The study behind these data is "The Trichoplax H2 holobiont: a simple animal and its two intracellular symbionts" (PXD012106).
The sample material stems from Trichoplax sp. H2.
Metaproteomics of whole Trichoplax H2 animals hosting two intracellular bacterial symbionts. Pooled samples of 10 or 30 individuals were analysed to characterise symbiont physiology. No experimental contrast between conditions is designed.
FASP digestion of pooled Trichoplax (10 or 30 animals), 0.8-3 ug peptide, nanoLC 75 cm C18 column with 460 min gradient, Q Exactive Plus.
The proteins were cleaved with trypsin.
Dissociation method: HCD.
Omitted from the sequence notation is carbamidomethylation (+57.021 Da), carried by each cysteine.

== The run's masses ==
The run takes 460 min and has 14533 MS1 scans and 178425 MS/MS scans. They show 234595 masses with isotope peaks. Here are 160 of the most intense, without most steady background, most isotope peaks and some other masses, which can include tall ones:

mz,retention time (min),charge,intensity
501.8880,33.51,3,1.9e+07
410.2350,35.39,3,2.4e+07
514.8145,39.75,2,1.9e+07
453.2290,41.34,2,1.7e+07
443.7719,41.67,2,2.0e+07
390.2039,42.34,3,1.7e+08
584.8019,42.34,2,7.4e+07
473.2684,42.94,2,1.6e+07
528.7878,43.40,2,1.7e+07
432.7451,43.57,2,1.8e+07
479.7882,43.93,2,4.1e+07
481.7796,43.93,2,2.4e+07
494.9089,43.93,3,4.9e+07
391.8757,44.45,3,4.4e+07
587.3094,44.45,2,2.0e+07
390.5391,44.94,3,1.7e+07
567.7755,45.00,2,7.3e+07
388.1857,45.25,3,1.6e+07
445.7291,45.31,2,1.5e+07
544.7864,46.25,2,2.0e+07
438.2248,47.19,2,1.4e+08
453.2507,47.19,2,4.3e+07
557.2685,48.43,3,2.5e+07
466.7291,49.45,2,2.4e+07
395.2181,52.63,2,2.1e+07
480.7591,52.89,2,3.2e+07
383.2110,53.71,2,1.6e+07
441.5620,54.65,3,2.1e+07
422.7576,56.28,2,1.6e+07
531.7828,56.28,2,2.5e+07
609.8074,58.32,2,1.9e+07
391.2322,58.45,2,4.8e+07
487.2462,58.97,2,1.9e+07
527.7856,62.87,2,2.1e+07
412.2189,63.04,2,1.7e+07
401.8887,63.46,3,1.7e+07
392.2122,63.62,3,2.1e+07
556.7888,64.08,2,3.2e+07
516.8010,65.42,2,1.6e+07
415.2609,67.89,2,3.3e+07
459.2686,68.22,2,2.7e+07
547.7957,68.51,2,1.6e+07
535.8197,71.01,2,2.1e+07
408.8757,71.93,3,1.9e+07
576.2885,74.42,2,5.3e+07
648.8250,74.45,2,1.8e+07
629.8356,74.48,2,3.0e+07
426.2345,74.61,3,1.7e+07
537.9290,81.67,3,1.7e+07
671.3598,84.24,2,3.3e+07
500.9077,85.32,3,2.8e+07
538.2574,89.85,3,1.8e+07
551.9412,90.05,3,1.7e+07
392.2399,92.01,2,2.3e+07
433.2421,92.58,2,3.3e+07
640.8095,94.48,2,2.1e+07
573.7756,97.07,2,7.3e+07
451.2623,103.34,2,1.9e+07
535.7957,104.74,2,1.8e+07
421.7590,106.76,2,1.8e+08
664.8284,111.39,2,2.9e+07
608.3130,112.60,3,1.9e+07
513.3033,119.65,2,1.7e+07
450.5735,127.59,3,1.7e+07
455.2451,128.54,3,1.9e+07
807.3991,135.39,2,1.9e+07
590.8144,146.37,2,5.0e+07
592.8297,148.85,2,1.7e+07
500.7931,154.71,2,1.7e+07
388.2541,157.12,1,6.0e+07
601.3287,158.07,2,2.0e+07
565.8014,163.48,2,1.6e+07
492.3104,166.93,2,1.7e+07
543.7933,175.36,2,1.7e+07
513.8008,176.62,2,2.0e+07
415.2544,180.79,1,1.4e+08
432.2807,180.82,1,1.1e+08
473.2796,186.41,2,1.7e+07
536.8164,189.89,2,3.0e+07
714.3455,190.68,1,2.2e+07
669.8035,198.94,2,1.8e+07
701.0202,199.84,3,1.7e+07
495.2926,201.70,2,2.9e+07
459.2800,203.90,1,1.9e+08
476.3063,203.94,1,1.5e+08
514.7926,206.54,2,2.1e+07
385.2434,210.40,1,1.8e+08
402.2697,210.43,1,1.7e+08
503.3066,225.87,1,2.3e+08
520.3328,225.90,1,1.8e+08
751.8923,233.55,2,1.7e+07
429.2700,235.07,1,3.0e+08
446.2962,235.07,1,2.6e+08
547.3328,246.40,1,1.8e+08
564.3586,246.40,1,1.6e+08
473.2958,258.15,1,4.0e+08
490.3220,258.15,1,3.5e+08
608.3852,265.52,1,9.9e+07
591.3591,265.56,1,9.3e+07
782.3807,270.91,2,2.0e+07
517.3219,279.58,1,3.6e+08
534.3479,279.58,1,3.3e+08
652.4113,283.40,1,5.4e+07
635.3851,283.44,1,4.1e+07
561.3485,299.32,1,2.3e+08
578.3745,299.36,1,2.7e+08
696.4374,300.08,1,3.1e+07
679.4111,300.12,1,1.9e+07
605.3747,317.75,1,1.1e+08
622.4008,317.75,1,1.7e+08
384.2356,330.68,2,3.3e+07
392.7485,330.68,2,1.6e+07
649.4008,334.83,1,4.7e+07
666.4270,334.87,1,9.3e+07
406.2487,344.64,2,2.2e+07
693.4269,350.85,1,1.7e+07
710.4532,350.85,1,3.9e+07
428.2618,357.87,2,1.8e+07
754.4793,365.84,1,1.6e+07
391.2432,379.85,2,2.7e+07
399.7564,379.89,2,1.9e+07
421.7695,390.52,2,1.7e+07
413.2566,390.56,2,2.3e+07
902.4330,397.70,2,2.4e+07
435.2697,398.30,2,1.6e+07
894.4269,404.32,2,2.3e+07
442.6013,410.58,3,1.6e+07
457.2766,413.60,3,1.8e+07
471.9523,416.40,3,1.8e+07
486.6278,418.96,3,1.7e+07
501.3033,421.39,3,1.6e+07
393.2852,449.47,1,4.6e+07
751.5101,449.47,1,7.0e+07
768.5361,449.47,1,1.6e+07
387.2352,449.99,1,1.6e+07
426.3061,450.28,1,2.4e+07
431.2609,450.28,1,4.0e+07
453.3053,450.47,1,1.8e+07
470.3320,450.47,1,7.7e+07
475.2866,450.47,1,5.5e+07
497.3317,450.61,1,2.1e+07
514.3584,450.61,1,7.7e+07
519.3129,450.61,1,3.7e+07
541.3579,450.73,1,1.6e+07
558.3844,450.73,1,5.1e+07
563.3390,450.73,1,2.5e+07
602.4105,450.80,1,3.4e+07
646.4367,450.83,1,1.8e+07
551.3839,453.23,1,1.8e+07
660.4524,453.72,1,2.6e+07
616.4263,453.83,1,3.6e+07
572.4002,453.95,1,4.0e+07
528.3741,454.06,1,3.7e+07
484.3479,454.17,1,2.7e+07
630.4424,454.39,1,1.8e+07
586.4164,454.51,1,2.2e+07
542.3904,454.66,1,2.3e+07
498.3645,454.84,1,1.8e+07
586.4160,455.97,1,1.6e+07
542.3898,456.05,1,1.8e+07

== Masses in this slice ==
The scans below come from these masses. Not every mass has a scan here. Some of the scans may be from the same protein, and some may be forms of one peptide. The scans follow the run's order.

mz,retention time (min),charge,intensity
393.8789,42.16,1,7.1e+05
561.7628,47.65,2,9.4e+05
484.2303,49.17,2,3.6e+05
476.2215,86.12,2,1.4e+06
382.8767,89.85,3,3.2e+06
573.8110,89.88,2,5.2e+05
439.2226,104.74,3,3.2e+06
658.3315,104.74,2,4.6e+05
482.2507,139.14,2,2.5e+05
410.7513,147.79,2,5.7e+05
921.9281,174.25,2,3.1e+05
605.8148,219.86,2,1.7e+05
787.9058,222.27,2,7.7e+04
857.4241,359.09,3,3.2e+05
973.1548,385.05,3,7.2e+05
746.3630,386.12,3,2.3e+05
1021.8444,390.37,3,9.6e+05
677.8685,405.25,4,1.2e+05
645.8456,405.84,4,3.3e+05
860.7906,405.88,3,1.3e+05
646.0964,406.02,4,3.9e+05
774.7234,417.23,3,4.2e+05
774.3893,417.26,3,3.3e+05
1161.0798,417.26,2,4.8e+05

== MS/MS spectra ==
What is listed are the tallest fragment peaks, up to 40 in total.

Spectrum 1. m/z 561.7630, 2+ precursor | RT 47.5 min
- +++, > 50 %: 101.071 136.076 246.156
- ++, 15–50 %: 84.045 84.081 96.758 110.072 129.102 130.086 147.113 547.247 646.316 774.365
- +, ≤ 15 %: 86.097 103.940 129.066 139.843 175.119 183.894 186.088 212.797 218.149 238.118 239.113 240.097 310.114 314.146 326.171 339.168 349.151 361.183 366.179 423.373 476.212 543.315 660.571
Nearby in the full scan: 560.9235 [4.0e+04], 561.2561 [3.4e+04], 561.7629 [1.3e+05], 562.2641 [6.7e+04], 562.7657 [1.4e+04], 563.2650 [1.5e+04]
Putative IDs: {"YGQQVADDAR": "confident"}
From: DSBA-like thioredoxin domain-containing protein (TRIADDRAFT_61605, B3SBG0, Trichoplax adhaerens)
Annotation: 246.156 [y2], 136.076 [imm. Y], 101.071 [imm. Q], 547.247 [y5], 646.316 [y6], 84.045 [imm. Q-NH3], 175.119 [y1], 361.183 [y3], 349.151 [b3], 476.212 [y4], 314.146 [internal GQQ], 186.088 [internal GQ]

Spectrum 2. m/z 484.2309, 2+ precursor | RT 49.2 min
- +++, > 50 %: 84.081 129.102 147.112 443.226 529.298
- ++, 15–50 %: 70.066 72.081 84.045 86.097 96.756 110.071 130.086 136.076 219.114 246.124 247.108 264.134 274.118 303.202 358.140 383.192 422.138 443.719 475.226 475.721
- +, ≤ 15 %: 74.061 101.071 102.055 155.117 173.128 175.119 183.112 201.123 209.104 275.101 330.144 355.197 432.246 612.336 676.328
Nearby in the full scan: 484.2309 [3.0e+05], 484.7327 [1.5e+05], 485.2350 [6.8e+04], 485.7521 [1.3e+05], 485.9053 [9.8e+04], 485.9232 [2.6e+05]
Putative IDs: {"QYM[Oxidation]PEGVK": "confident"}
From: Aminotransferase class I/classII large domain-containing protein (TRIADDRAFT_53439, B3RP84, Trichoplax adhaerens)
Annotation: 529.298 [y5], 147.112 [y1], 129.102 [y1-H2O], 84.081 [imm. K-NH3], 475.226 [precursor-H2O++], 72.081 [imm. V], 130.086 [y1-NH3], 422.138 [b3-NH3], 136.076 [imm. Y], 84.045 [imm. E-H2O], 475.721 [precursor-NH3++], 303.202 [y3], 70.066 [imm. P], 383.192 [internal PEGV], 264.134 [a2], 274.118 [b2-H2O], 101.071 [a1], 612.336 [y6-CH4SO], 275.101 [b2-NH3], 432.246 [y4], 102.055 [imm. E], 676.328 [y6]

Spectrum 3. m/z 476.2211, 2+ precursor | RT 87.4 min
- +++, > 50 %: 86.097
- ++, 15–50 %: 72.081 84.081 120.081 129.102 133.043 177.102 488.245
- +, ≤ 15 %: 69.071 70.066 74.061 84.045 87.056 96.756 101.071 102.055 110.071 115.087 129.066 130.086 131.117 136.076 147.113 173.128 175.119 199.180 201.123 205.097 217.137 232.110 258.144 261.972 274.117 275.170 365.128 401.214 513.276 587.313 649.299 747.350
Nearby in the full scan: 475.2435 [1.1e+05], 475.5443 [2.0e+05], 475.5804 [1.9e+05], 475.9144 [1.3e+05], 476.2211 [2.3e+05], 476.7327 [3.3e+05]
Putative IDs: {"GFCVSPER": "confident"}
From: Aminotransferase class I/classII large domain-containing protein (TRIADDRAFT_53439, B3RP84, Trichoplax adhaerens)
Annotation: 177.102 [a2], 120.081 [imm. F], 72.081 [imm. V], 488.245 [y4], 133.043 [imm. C(cam)], 70.066 [imm. P], 84.045 [imm. E-H2O], 205.097 [b2], 175.119 [y1], 587.313 [y5], 747.350 [y6], 401.214 [y3], 365.128 [b3], 102.055 [imm. E]

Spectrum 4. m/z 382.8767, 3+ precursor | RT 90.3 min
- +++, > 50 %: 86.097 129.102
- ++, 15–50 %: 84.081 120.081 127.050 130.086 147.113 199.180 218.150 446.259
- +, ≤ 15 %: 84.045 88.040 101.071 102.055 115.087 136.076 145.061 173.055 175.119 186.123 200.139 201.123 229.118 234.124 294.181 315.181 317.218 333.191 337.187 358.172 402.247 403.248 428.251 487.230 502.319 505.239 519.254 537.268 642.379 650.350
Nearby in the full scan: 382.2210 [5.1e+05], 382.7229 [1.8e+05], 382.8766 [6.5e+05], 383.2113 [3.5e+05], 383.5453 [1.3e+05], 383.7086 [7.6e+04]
Putative IDs: {"GDGKFPVEVAK": "confident"}
From: Aminotransferase class I/classII large domain-containing protein (TRIADDRAFT_53439, B3RP84, Trichoplax adhaerens)
Annotation: 129.102 [y1-H2O], 84.081 [imm. K-NH3], 147.113 [y1], 120.081 [imm. F], 218.150 [y2], 130.086 [y1-NH3], 446.259 [y4], 84.045 [imm. E-H2O], 642.379 [y6], 201.123 [y2-NH3], 428.251 [y4-H2O], 102.055 [imm. E], 505.239 [b5], 317.218 [y3], 487.230 [b5-H2O], 358.172 [b4], 173.055 [b2], 88.040 [imm. D], 145.061 [a2], 333.191 [internal GKF], 200.139 [y2-H2O]

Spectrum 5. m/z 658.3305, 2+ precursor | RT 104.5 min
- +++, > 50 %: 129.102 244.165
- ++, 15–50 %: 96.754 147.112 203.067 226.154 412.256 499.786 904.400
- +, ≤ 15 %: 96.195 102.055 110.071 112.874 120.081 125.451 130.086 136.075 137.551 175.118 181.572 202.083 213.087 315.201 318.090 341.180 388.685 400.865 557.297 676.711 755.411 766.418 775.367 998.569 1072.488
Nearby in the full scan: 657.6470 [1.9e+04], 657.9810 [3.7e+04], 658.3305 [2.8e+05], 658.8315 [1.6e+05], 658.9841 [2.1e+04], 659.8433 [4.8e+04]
Putative IDs: {"SDDPDKFVPAPK": "confident"}
From: Aminotransferase class I/classII large domain-containing protein (TRIADDRAFT_53439, B3RP84, Trichoplax adhaerens)
Annotation: 244.165 [y2], 129.102 [y1-H2O], 499.786 [y9++], 412.256 [y4], 147.112 [y1], 226.154 [y2-H2O], 904.400 [b8], 203.067 [b2], 318.090 [b3], 120.081 [imm. F], 130.086 [y1-NH3], 1072.488 [b10], 557.297 [y10++], 341.180 [internal PDK], 213.087 [internal DP], 998.569 [y9], 315.201 [y3]

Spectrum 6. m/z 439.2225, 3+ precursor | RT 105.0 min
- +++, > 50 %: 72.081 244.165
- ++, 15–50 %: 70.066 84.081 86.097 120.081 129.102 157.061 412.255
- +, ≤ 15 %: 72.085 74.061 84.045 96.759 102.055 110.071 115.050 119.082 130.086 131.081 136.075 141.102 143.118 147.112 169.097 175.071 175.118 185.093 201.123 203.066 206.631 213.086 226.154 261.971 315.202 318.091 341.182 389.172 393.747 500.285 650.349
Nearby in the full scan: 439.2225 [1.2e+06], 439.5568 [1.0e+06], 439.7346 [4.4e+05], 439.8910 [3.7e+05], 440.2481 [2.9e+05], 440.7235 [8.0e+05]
The same neutral mass as scan 5, in a different charge state. Recurring here: that scan's b2, b3, y1, y2, y3 and y4.
Putative IDs: {"SDDPDKFVPAPK": "confident"}
From: Aminotransferase class I/classII large domain-containing protein (TRIADDRAFT_53439, B3RP84, Trichoplax adhaerens)
Annotation: 72.081 [imm. V], 244.165 [y2], 70.066 [imm. P], 129.102 [y1-H2O], 412.255 [y4], 120.081 [imm. F], 84.081 [imm. K-NH3], 203.066 [b2], 147.112 [y1], 226.154 [y2-H2O], 206.631 [y4++], 175.071 [a2], 341.182 [internal PDK], 315.202 [y3], 169.097 [internal PA], 74.061 [y1++], 130.086 [y1-NH3], 213.086 [internal DP], 185.093 [internal DP-CO], 141.102 [internal PA-CO], 393.747 [y7++], 318.091 [b3]

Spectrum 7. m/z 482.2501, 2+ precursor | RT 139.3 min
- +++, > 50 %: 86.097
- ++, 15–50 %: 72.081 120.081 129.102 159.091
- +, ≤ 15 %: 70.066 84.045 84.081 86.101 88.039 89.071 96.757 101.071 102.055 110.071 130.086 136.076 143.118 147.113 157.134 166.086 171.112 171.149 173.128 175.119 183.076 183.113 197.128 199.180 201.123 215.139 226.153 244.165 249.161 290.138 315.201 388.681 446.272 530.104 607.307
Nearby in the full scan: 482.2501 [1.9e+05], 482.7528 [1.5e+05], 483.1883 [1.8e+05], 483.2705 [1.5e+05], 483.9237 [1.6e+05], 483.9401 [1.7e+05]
Putative IDs: {"LGWYEAPK": "confident"}
From: Aminotransferase class I/classII large domain-containing protein (TRIADDRAFT_53439, B3RP84, Trichoplax adhaerens)
Annotation: 86.097 [imm. L/I], 159.091 [imm. W], 129.102 [y1-H2O], 84.081 [imm. K-NH3], 70.066 [imm. P], 136.076 [imm. Y], 143.118 [a2], 244.165 [y2], 147.113 [y1], 84.045 [imm. E-H2O], 607.307 [y5], 171.112 [b2], 130.086 [y1-NH3], 315.201 [y3], 102.055 [imm. E], 388.681 [y6-NH3++], 226.153 [y2-H2O]

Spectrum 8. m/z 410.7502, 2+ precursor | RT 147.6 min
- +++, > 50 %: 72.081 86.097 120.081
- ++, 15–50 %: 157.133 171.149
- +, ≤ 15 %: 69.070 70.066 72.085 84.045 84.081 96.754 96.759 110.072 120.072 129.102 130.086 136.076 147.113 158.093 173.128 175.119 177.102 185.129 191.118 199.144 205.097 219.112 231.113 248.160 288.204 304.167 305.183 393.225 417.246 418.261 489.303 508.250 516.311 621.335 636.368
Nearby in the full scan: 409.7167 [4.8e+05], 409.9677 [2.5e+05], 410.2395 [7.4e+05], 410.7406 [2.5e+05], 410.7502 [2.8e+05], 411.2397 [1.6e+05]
Putative IDs: {"IAFALGTK": "confident"}
From: Aminotransferase class I/classII large domain-containing protein (TRIADDRAFT_53439, B3RP84, Trichoplax adhaerens)
Annotation: 86.097 [imm. L/I], 120.081 [imm. F], 157.133 [a2], 185.129 [b2], 516.311 [b5], 129.102 [y1-H2O], 147.113 [y1], 636.368 [y6], 219.112 [internal AF], 191.118 [internal AF-CO], 305.183 [y3], 489.303 [y5], 84.081 [imm. K-NH3], 248.160 [y2], 418.261 [y4], 130.086 [y1-NH3]

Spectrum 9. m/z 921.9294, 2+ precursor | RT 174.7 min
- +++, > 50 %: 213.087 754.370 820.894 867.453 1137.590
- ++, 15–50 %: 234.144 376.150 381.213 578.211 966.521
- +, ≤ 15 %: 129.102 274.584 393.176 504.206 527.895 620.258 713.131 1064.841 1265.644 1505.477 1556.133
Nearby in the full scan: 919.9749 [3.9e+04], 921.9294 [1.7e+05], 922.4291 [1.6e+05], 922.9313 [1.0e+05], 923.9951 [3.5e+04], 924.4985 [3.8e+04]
Putative IDs: {"SDPDYQGNVISNATFSK": "confident"}
From: Aminotransferase class I/classII large domain-containing protein (TRIADDRAFT_53439, B3RP84, Trichoplax adhaerens)
Annotation: 213.087 [internal DP], 867.453 [y8], 820.894 [y15++], 1137.590 [y11], 754.370 [y7], 966.521 [y9], 234.144 [y2], 381.213 [y3], 578.211 [b5], 376.150 [internal PDY], 504.206 [internal PDYQ], 1265.644 [y12], 129.102 [y1-H2O]

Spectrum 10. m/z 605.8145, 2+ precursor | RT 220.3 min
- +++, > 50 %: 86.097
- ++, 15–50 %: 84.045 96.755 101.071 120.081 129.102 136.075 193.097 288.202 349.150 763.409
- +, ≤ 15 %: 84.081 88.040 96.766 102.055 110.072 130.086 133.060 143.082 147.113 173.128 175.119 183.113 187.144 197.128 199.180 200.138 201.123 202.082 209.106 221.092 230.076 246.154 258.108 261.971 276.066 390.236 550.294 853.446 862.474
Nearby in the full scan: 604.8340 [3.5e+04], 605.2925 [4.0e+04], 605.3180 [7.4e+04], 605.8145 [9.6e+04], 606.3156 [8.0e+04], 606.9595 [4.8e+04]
Putative IDs: {"GYQVNVFDIR": "confident"}
From: Sterol-4-alpha-carboxylate 3-dehydrogenase, decarboxylating (TRIADDRAFT_56172, B3RXD7, Trichoplax adhaerens)
Annotation: 86.097 [imm. L/I], 120.081 [imm. F], 288.202 [y2], 101.071 [imm. Q], 193.097 [a2], 136.075 [imm. Y], 763.409 [y6], 84.045 [imm. Q-NH3], 349.150 [b3], 862.474 [y7], 221.092 [b2], 175.119 [y1], 550.294 [y4], 88.040 [imm. D]

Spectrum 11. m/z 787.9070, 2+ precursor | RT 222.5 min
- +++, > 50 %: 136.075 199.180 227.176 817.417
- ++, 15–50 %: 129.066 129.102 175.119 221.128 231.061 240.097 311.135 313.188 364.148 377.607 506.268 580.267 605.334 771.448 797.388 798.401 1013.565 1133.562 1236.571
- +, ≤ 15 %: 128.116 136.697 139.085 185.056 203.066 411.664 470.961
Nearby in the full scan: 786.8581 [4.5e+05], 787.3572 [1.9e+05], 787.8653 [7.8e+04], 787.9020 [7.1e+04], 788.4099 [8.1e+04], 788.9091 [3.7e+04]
Putative IDs: {"LLIDTSDPDVPAYR": "probable"}
From: Metallo-beta-lactamase domain-containing protein (TRIADDRAFT_31980, B3SA45, Trichoplax adhaerens)
Annotation: 227.176 [b2], 817.417 [y7], 199.180 [a2], 136.075 [imm. Y], 175.119 [y1], 506.268 [y4], 605.334 [y5], 203.066 [internal SD], 185.056 [internal SD-H2O]

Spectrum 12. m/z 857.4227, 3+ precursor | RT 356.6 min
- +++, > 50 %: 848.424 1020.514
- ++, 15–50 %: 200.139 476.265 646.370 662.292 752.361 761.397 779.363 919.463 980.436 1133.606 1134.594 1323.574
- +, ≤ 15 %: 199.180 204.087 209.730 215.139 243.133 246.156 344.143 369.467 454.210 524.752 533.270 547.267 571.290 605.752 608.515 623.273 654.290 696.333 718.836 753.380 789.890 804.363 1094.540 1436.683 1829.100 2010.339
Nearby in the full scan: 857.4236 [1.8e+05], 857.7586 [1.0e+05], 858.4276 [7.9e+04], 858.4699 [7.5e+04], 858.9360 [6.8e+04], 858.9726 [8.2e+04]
Putative IDs: no reliable match
Part of the spectrum fits: IENHEGVSNIDDIITASDGIMVAR, charge 3, m/z 857.09; its peaks: 243.133 [b2], 246.156 [y2], 476.265 [y4], 646.370 [y6], 761.397 [y7], 779.363 [b7], 848.424 [y8], 919.463 [y9], 1020.514 [y10], 1323.574 [b12]

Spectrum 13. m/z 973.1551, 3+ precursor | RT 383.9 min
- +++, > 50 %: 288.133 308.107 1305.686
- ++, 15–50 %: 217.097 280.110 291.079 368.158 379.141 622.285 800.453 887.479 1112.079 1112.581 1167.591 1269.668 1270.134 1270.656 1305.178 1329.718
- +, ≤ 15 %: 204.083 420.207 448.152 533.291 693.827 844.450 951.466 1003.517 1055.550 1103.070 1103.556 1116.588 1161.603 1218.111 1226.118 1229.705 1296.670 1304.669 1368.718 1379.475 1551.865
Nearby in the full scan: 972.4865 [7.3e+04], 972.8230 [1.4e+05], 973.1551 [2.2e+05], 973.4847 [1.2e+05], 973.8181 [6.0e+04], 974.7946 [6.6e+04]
Putative IDs: not identified

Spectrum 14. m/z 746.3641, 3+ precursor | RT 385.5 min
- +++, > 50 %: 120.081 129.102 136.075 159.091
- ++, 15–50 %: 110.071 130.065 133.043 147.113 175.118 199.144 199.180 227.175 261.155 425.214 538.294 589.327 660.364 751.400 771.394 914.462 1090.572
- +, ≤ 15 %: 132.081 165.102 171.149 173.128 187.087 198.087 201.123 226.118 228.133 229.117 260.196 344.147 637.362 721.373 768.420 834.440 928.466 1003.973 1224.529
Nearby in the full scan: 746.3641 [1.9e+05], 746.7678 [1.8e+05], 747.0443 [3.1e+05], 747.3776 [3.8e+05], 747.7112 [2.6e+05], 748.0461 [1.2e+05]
Putative IDs: {"KYGCLVLCDDVYNVLSYR": "confident"}
From: Aminotransferase class I/classII large domain-containing protein (TRIADDRAFT_53439, B3RP84, Trichoplax adhaerens)
Annotation: 136.075 [imm. Y], 751.400 [y6], 914.462 [y7], 538.294 [y4], 425.214 [y3], 175.118 [y1], 133.043 [imm. C(cam)], 637.362 [y5], 1224.529 [b10], 834.440 [b7], 721.373 [b6]

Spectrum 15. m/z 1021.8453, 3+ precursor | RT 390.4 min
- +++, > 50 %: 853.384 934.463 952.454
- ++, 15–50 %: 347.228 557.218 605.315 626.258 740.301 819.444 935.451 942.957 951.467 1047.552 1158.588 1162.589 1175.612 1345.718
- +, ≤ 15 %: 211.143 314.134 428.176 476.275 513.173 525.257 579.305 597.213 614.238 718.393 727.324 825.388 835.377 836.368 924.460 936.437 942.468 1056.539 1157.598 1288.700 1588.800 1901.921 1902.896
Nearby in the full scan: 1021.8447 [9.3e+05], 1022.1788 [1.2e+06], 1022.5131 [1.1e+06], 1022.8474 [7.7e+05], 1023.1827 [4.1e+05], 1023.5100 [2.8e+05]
Putative IDs: {"EDMHLNIVPIPTDNEGIQIDTLEESLK": "confident"}
From: Aminotransferase class I/classII large domain-containing protein (TRIADDRAFT_53439, B3RP84, Trichoplax adhaerens)
Annotation: 952.454 [b8], 934.463 [y8], 853.384 [b7], 1175.612 [y10], 1162.589 [b10], 951.467 [y17++], 1047.552 [y9], 1345.718 [y12], 557.218 [internal PTDNE], 740.301 [b6], 942.957 [y17-NH3++], 1158.588 [y10-NH3], 605.315 [y5], 819.444 [y7], 347.228 [y3], 626.258 [b5], 314.134 [internal PTD], 1901.921 [y17], 428.176 [internal PTDN], 614.238 [internal PTDNEG], 476.275 [y4], 513.173 [b4], 718.393 [y6], 1056.539 [y19++], 825.388 [a7], 942.468 [y17-H2O++], 1288.700 [y11], 1588.800 [y14], 835.377 [b7-H2O], 579.305 [y10-H2O++], 924.460 [a8], 936.437 [b17-NH3++], 211.143 [internal PI], 1157.598 [y10-H2O], 525.257 [b9++]

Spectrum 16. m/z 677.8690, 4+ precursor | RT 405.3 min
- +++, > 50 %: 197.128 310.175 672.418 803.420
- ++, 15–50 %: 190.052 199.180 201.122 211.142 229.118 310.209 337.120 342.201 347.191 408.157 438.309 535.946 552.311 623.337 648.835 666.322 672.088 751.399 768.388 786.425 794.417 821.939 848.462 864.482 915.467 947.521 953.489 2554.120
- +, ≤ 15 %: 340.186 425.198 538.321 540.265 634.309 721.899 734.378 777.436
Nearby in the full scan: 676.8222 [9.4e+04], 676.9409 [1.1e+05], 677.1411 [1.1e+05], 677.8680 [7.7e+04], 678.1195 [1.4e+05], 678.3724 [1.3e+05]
Putative IDs: {"KEFNFKPVIPLEEAIDATIKDYK": "probable"}
From: Sterol-4-alpha-carboxylate 3-dehydrogenase, decarboxylating (TRIADDRAFT_56172, B3RXD7, Trichoplax adhaerens)
Annotation: 310.175 [y2], 803.420 [y14++], 953.489 [y8], 310.209 [internal PVI], 821.939 [b14++], 438.309 [internal KPVI], 794.417 [b6], 786.425 [b13++], 535.946 [y14+++], 552.311 [b9++], 666.322 [b5], 340.186 [internal PLE], 425.198 [y3], 721.899 [b12++], 540.265 [internal PLEEA]

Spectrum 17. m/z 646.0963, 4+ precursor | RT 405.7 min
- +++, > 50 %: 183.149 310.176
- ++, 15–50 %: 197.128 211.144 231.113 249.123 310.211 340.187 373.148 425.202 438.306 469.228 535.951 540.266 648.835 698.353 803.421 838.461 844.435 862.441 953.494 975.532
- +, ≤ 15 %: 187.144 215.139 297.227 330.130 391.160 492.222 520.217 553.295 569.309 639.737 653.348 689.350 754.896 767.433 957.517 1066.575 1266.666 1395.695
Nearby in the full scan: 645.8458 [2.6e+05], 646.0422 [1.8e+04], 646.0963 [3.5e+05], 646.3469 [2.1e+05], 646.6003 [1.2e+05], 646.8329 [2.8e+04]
Putative IDs: {"EFNFKPVIPLEEAIDATIKDYK selected as M+1": "confident"}
From: Sterol-4-alpha-carboxylate 3-dehydrogenase, decarboxylating (TRIADDRAFT_56172, B3RXD7, Trichoplax adhaerens)
Annotation: 310.176 [y2], 183.149 [internal IP-CO], 803.421 [y14++], 211.144 [internal IP], 535.951 [y14+++], 844.435 [b7-H2O], 373.148 [b3-H2O], 340.187 [internal PLE], 953.494 [y8], 249.123 [a2], 197.128 [internal PV], 975.532 [b8], 310.211 [internal PVI], 540.266 [internal PLEEA], 438.306 [internal KPVI], 698.353 [y12++], 425.202 [y3], 838.461 [y7], 862.441 [b7], 469.228 [internal PLEE], 1066.575 [y9], 754.896 [y13++], 520.217 [b4-H2O], 187.144 [internal TI-CO], 957.517 [b8-H2O], 653.348 [internal PLEEAI], 689.350 [y12-H2O++], 330.130 [internal EEA], 1266.666 [y11], 1395.695 [y12], 391.160 [b3], 215.139 [internal TI], 553.295 [y4], 767.433 [y6], 569.309 [y10++]

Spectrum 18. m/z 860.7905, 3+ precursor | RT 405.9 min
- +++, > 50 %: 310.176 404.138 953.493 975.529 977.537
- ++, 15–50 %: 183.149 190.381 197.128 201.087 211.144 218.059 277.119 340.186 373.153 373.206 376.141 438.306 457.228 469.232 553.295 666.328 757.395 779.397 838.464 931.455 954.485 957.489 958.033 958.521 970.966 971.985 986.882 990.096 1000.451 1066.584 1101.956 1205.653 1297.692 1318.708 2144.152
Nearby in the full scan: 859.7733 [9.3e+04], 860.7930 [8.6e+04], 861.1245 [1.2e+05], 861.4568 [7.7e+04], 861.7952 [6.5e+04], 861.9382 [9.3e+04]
Relative to scan 16, the neutral mass is about 128.10 Da lighter. The peaks in common include scan 16's y2 and y8. Shifted by that mass: scan 16's b6 to 666.328 (b5 here).
Putative IDs: {"EFNFKPVIPLEEAIDATIKDYK": "probable"}
From: Sterol-4-alpha-carboxylate 3-dehydrogenase, decarboxylating (TRIADDRAFT_56172, B3RXD7, Trichoplax adhaerens)
Annotation: 953.493 [y8], 310.176 [y2], 975.529 [b8], 438.306 [internal KPVI], 838.464 [y7], 958.033 [y17++], 373.153 [b3-H2O], 958.521 [b8-NH3], 340.186 [internal PLE], 553.295 [y4], 1066.584 [y9], 469.232 [internal PLEE], 1297.692 [b11-NH3], 277.119 [b2], 666.328 [b5]

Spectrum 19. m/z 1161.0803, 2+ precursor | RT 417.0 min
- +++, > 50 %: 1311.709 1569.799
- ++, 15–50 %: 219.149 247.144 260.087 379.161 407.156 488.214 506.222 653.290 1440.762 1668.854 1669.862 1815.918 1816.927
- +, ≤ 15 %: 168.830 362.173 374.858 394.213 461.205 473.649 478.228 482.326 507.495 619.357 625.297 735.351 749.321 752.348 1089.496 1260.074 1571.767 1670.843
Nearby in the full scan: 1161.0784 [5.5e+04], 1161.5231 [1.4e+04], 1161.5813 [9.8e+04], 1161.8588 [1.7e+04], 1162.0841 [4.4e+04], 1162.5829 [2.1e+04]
Putative IDs: {"SGDFVFVEEPTYFLALSMLR": "probable"}
From: Aminotransferase class I/classII large domain-containing protein (TRIADDRAFT_53439, B3RP84, Trichoplax adhaerens)
Annotation: 1311.709 [y11], 1569.799 [y13], 407.156 [b4], 260.087 [b3], 1440.762 [y12], 1669.862 [y14 13C], 506.222 [b5], 1668.854 [y14], 653.290 [b6], 488.214 [b5-H2O], 247.144 [internal FV], 379.161 [a4], 219.149 [internal FV-CO], 478.228 [a5], 619.357 [y5], 752.348 [b7], 1089.496 [b10-H2O], 362.173 [internal DFV], 394.213 [internal FVF], 625.297 [a6]

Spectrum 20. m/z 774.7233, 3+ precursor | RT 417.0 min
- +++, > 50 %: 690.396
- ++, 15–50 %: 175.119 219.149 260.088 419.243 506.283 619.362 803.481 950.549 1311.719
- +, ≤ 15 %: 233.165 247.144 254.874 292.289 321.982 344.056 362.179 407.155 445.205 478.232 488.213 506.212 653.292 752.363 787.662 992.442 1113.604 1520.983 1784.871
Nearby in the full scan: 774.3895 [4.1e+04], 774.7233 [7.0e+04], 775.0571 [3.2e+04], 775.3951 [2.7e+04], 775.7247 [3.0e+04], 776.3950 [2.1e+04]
Putative IDs: {"SGDFVFVEEPTYFLALSMLR selected as M+1": "confident"}
From: Aminotransferase class I/classII large domain-containing protein (TRIADDRAFT_53439, B3RP84, Trichoplax adhaerens)
Annotation: 690.396 [y6], 506.283 [y4], 619.362 [y5], 803.481 [y7], 950.549 [y8], 260.088 [b3], 219.149 [internal FV-CO], 175.119 [y1], 419.243 [y3], 1311.719 [y11], 247.144 [internal FV], 488.213 [b5-H2O], 407.155 [b4], 653.292 [b6], 1113.604 [y9], 752.363 [b7], 992.442 [b9-H2O]

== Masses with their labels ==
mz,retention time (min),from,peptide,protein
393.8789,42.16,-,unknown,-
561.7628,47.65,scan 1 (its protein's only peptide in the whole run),YGQQVADDAR,DSBA-like thioredoxin domain-containing protein (B3SBG0) (rests on one peptide)
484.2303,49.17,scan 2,QYM[Oxidation]PEGVK,Aminotransferase class I/classII large domain-containing protein (B3RP84)
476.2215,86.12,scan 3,GFCVSPER,Aminotransferase class I/classII large domain-containing protein (B3RP84)
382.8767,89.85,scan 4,GDGKFPVEVAK,Aminotransferase class I/classII large domain-containing protein (B3RP84)
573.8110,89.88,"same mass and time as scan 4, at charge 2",GDGKFPVEVAK,Aminotransferase class I/classII large domain-containing protein (B3RP84)
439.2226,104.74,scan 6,SDDPDKFVPAPK,Aminotransferase class I/classII large domain-containing protein (B3RP84)
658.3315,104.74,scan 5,SDDPDKFVPAPK,Aminotransferase class I/classII large domain-containing protein (B3RP84)
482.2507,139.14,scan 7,LGWYEAPK,Aminotransferase class I/classII large domain-containing protein (B3RP84)
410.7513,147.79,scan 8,IAFALGTK,Aminotransferase class I/classII large domain-containing protein (B3RP84)
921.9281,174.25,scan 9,SDPDYQGNVISNATFSK,Aminotransferase class I/classII large domain-containing protein (B3RP84)
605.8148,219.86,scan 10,GYQVNVFDIR,"Sterol-4-alpha-carboxylate 3-dehydrogenase, decarboxylating (B3RXD7)"
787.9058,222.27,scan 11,LLIDTSDPDVPAYR,Metallo-beta-lactamase domain-containing protein (B3SA45)
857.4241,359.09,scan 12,unknown,-
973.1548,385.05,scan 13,unknown,-
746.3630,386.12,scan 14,KYGCLVLCDDVYNVLSYR,Aminotransferase class I/classII large domain-containing protein (B3RP84)
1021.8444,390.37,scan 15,EDMHLNIVPIPTDNEGIQIDTLEESLK,Aminotransferase class I/classII large domain-containing protein (B3RP84)
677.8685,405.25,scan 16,KEFNFKPVIPLEEAIDATIKDYK,"Sterol-4-alpha-carboxylate 3-dehydrogenase, decarboxylating (B3RXD7)"
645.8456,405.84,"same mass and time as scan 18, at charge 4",EFNFKPVIPLEEAIDATIKDYK,"Sterol-4-alpha-carboxylate 3-dehydrogenase, decarboxylating (B3RXD7)"
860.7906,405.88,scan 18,EFNFKPVIPLEEAIDATIKDYK,"Sterol-4-alpha-carboxylate 3-dehydrogenase, decarboxylating (B3RXD7)"
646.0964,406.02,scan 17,EFNFKPVIPLEEAIDATIKDYK selected as M+1,"Sterol-4-alpha-carboxylate 3-dehydrogenase, decarboxylating (B3RXD7)"
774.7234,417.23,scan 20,SGDFVFVEEPTYFLALSMLR selected as M+1,Aminotransferase class I/classII large domain-containing protein (B3RP84)
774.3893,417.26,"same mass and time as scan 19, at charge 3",SGDFVFVEEPTYFLALSMLR,Aminotransferase class I/classII large domain-containing protein (B3RP84)
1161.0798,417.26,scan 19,SGDFVFVEEPTYFLALSMLR,Aminotransferase class I/classII large domain-containing protein (B3RP84)

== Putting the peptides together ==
- Scans 2, 3, 4, 5, 6, 7, 8, 9, 14, 15, 19 and 20: 10 peptides of Aminotransferase class I/classII large domain-containing protein (TRIADDRAFT_53439, B3RP84, Trichoplax adhaerens). These scans cover residues 60-70, 105-151, 182-189, 199-228, 237-253, 261-268, 327-334 and 367-374 of its 412 residues.
- Scans 10, 16, 17 and 18: 3 peptides of Sterol-4-alpha-carboxylate 3-dehydrogenase, decarboxylating (TRIADDRAFT_56172, B3RXD7, Trichoplax adhaerens). These scans cover residues 27-36 and 316-338 of its 343 residues.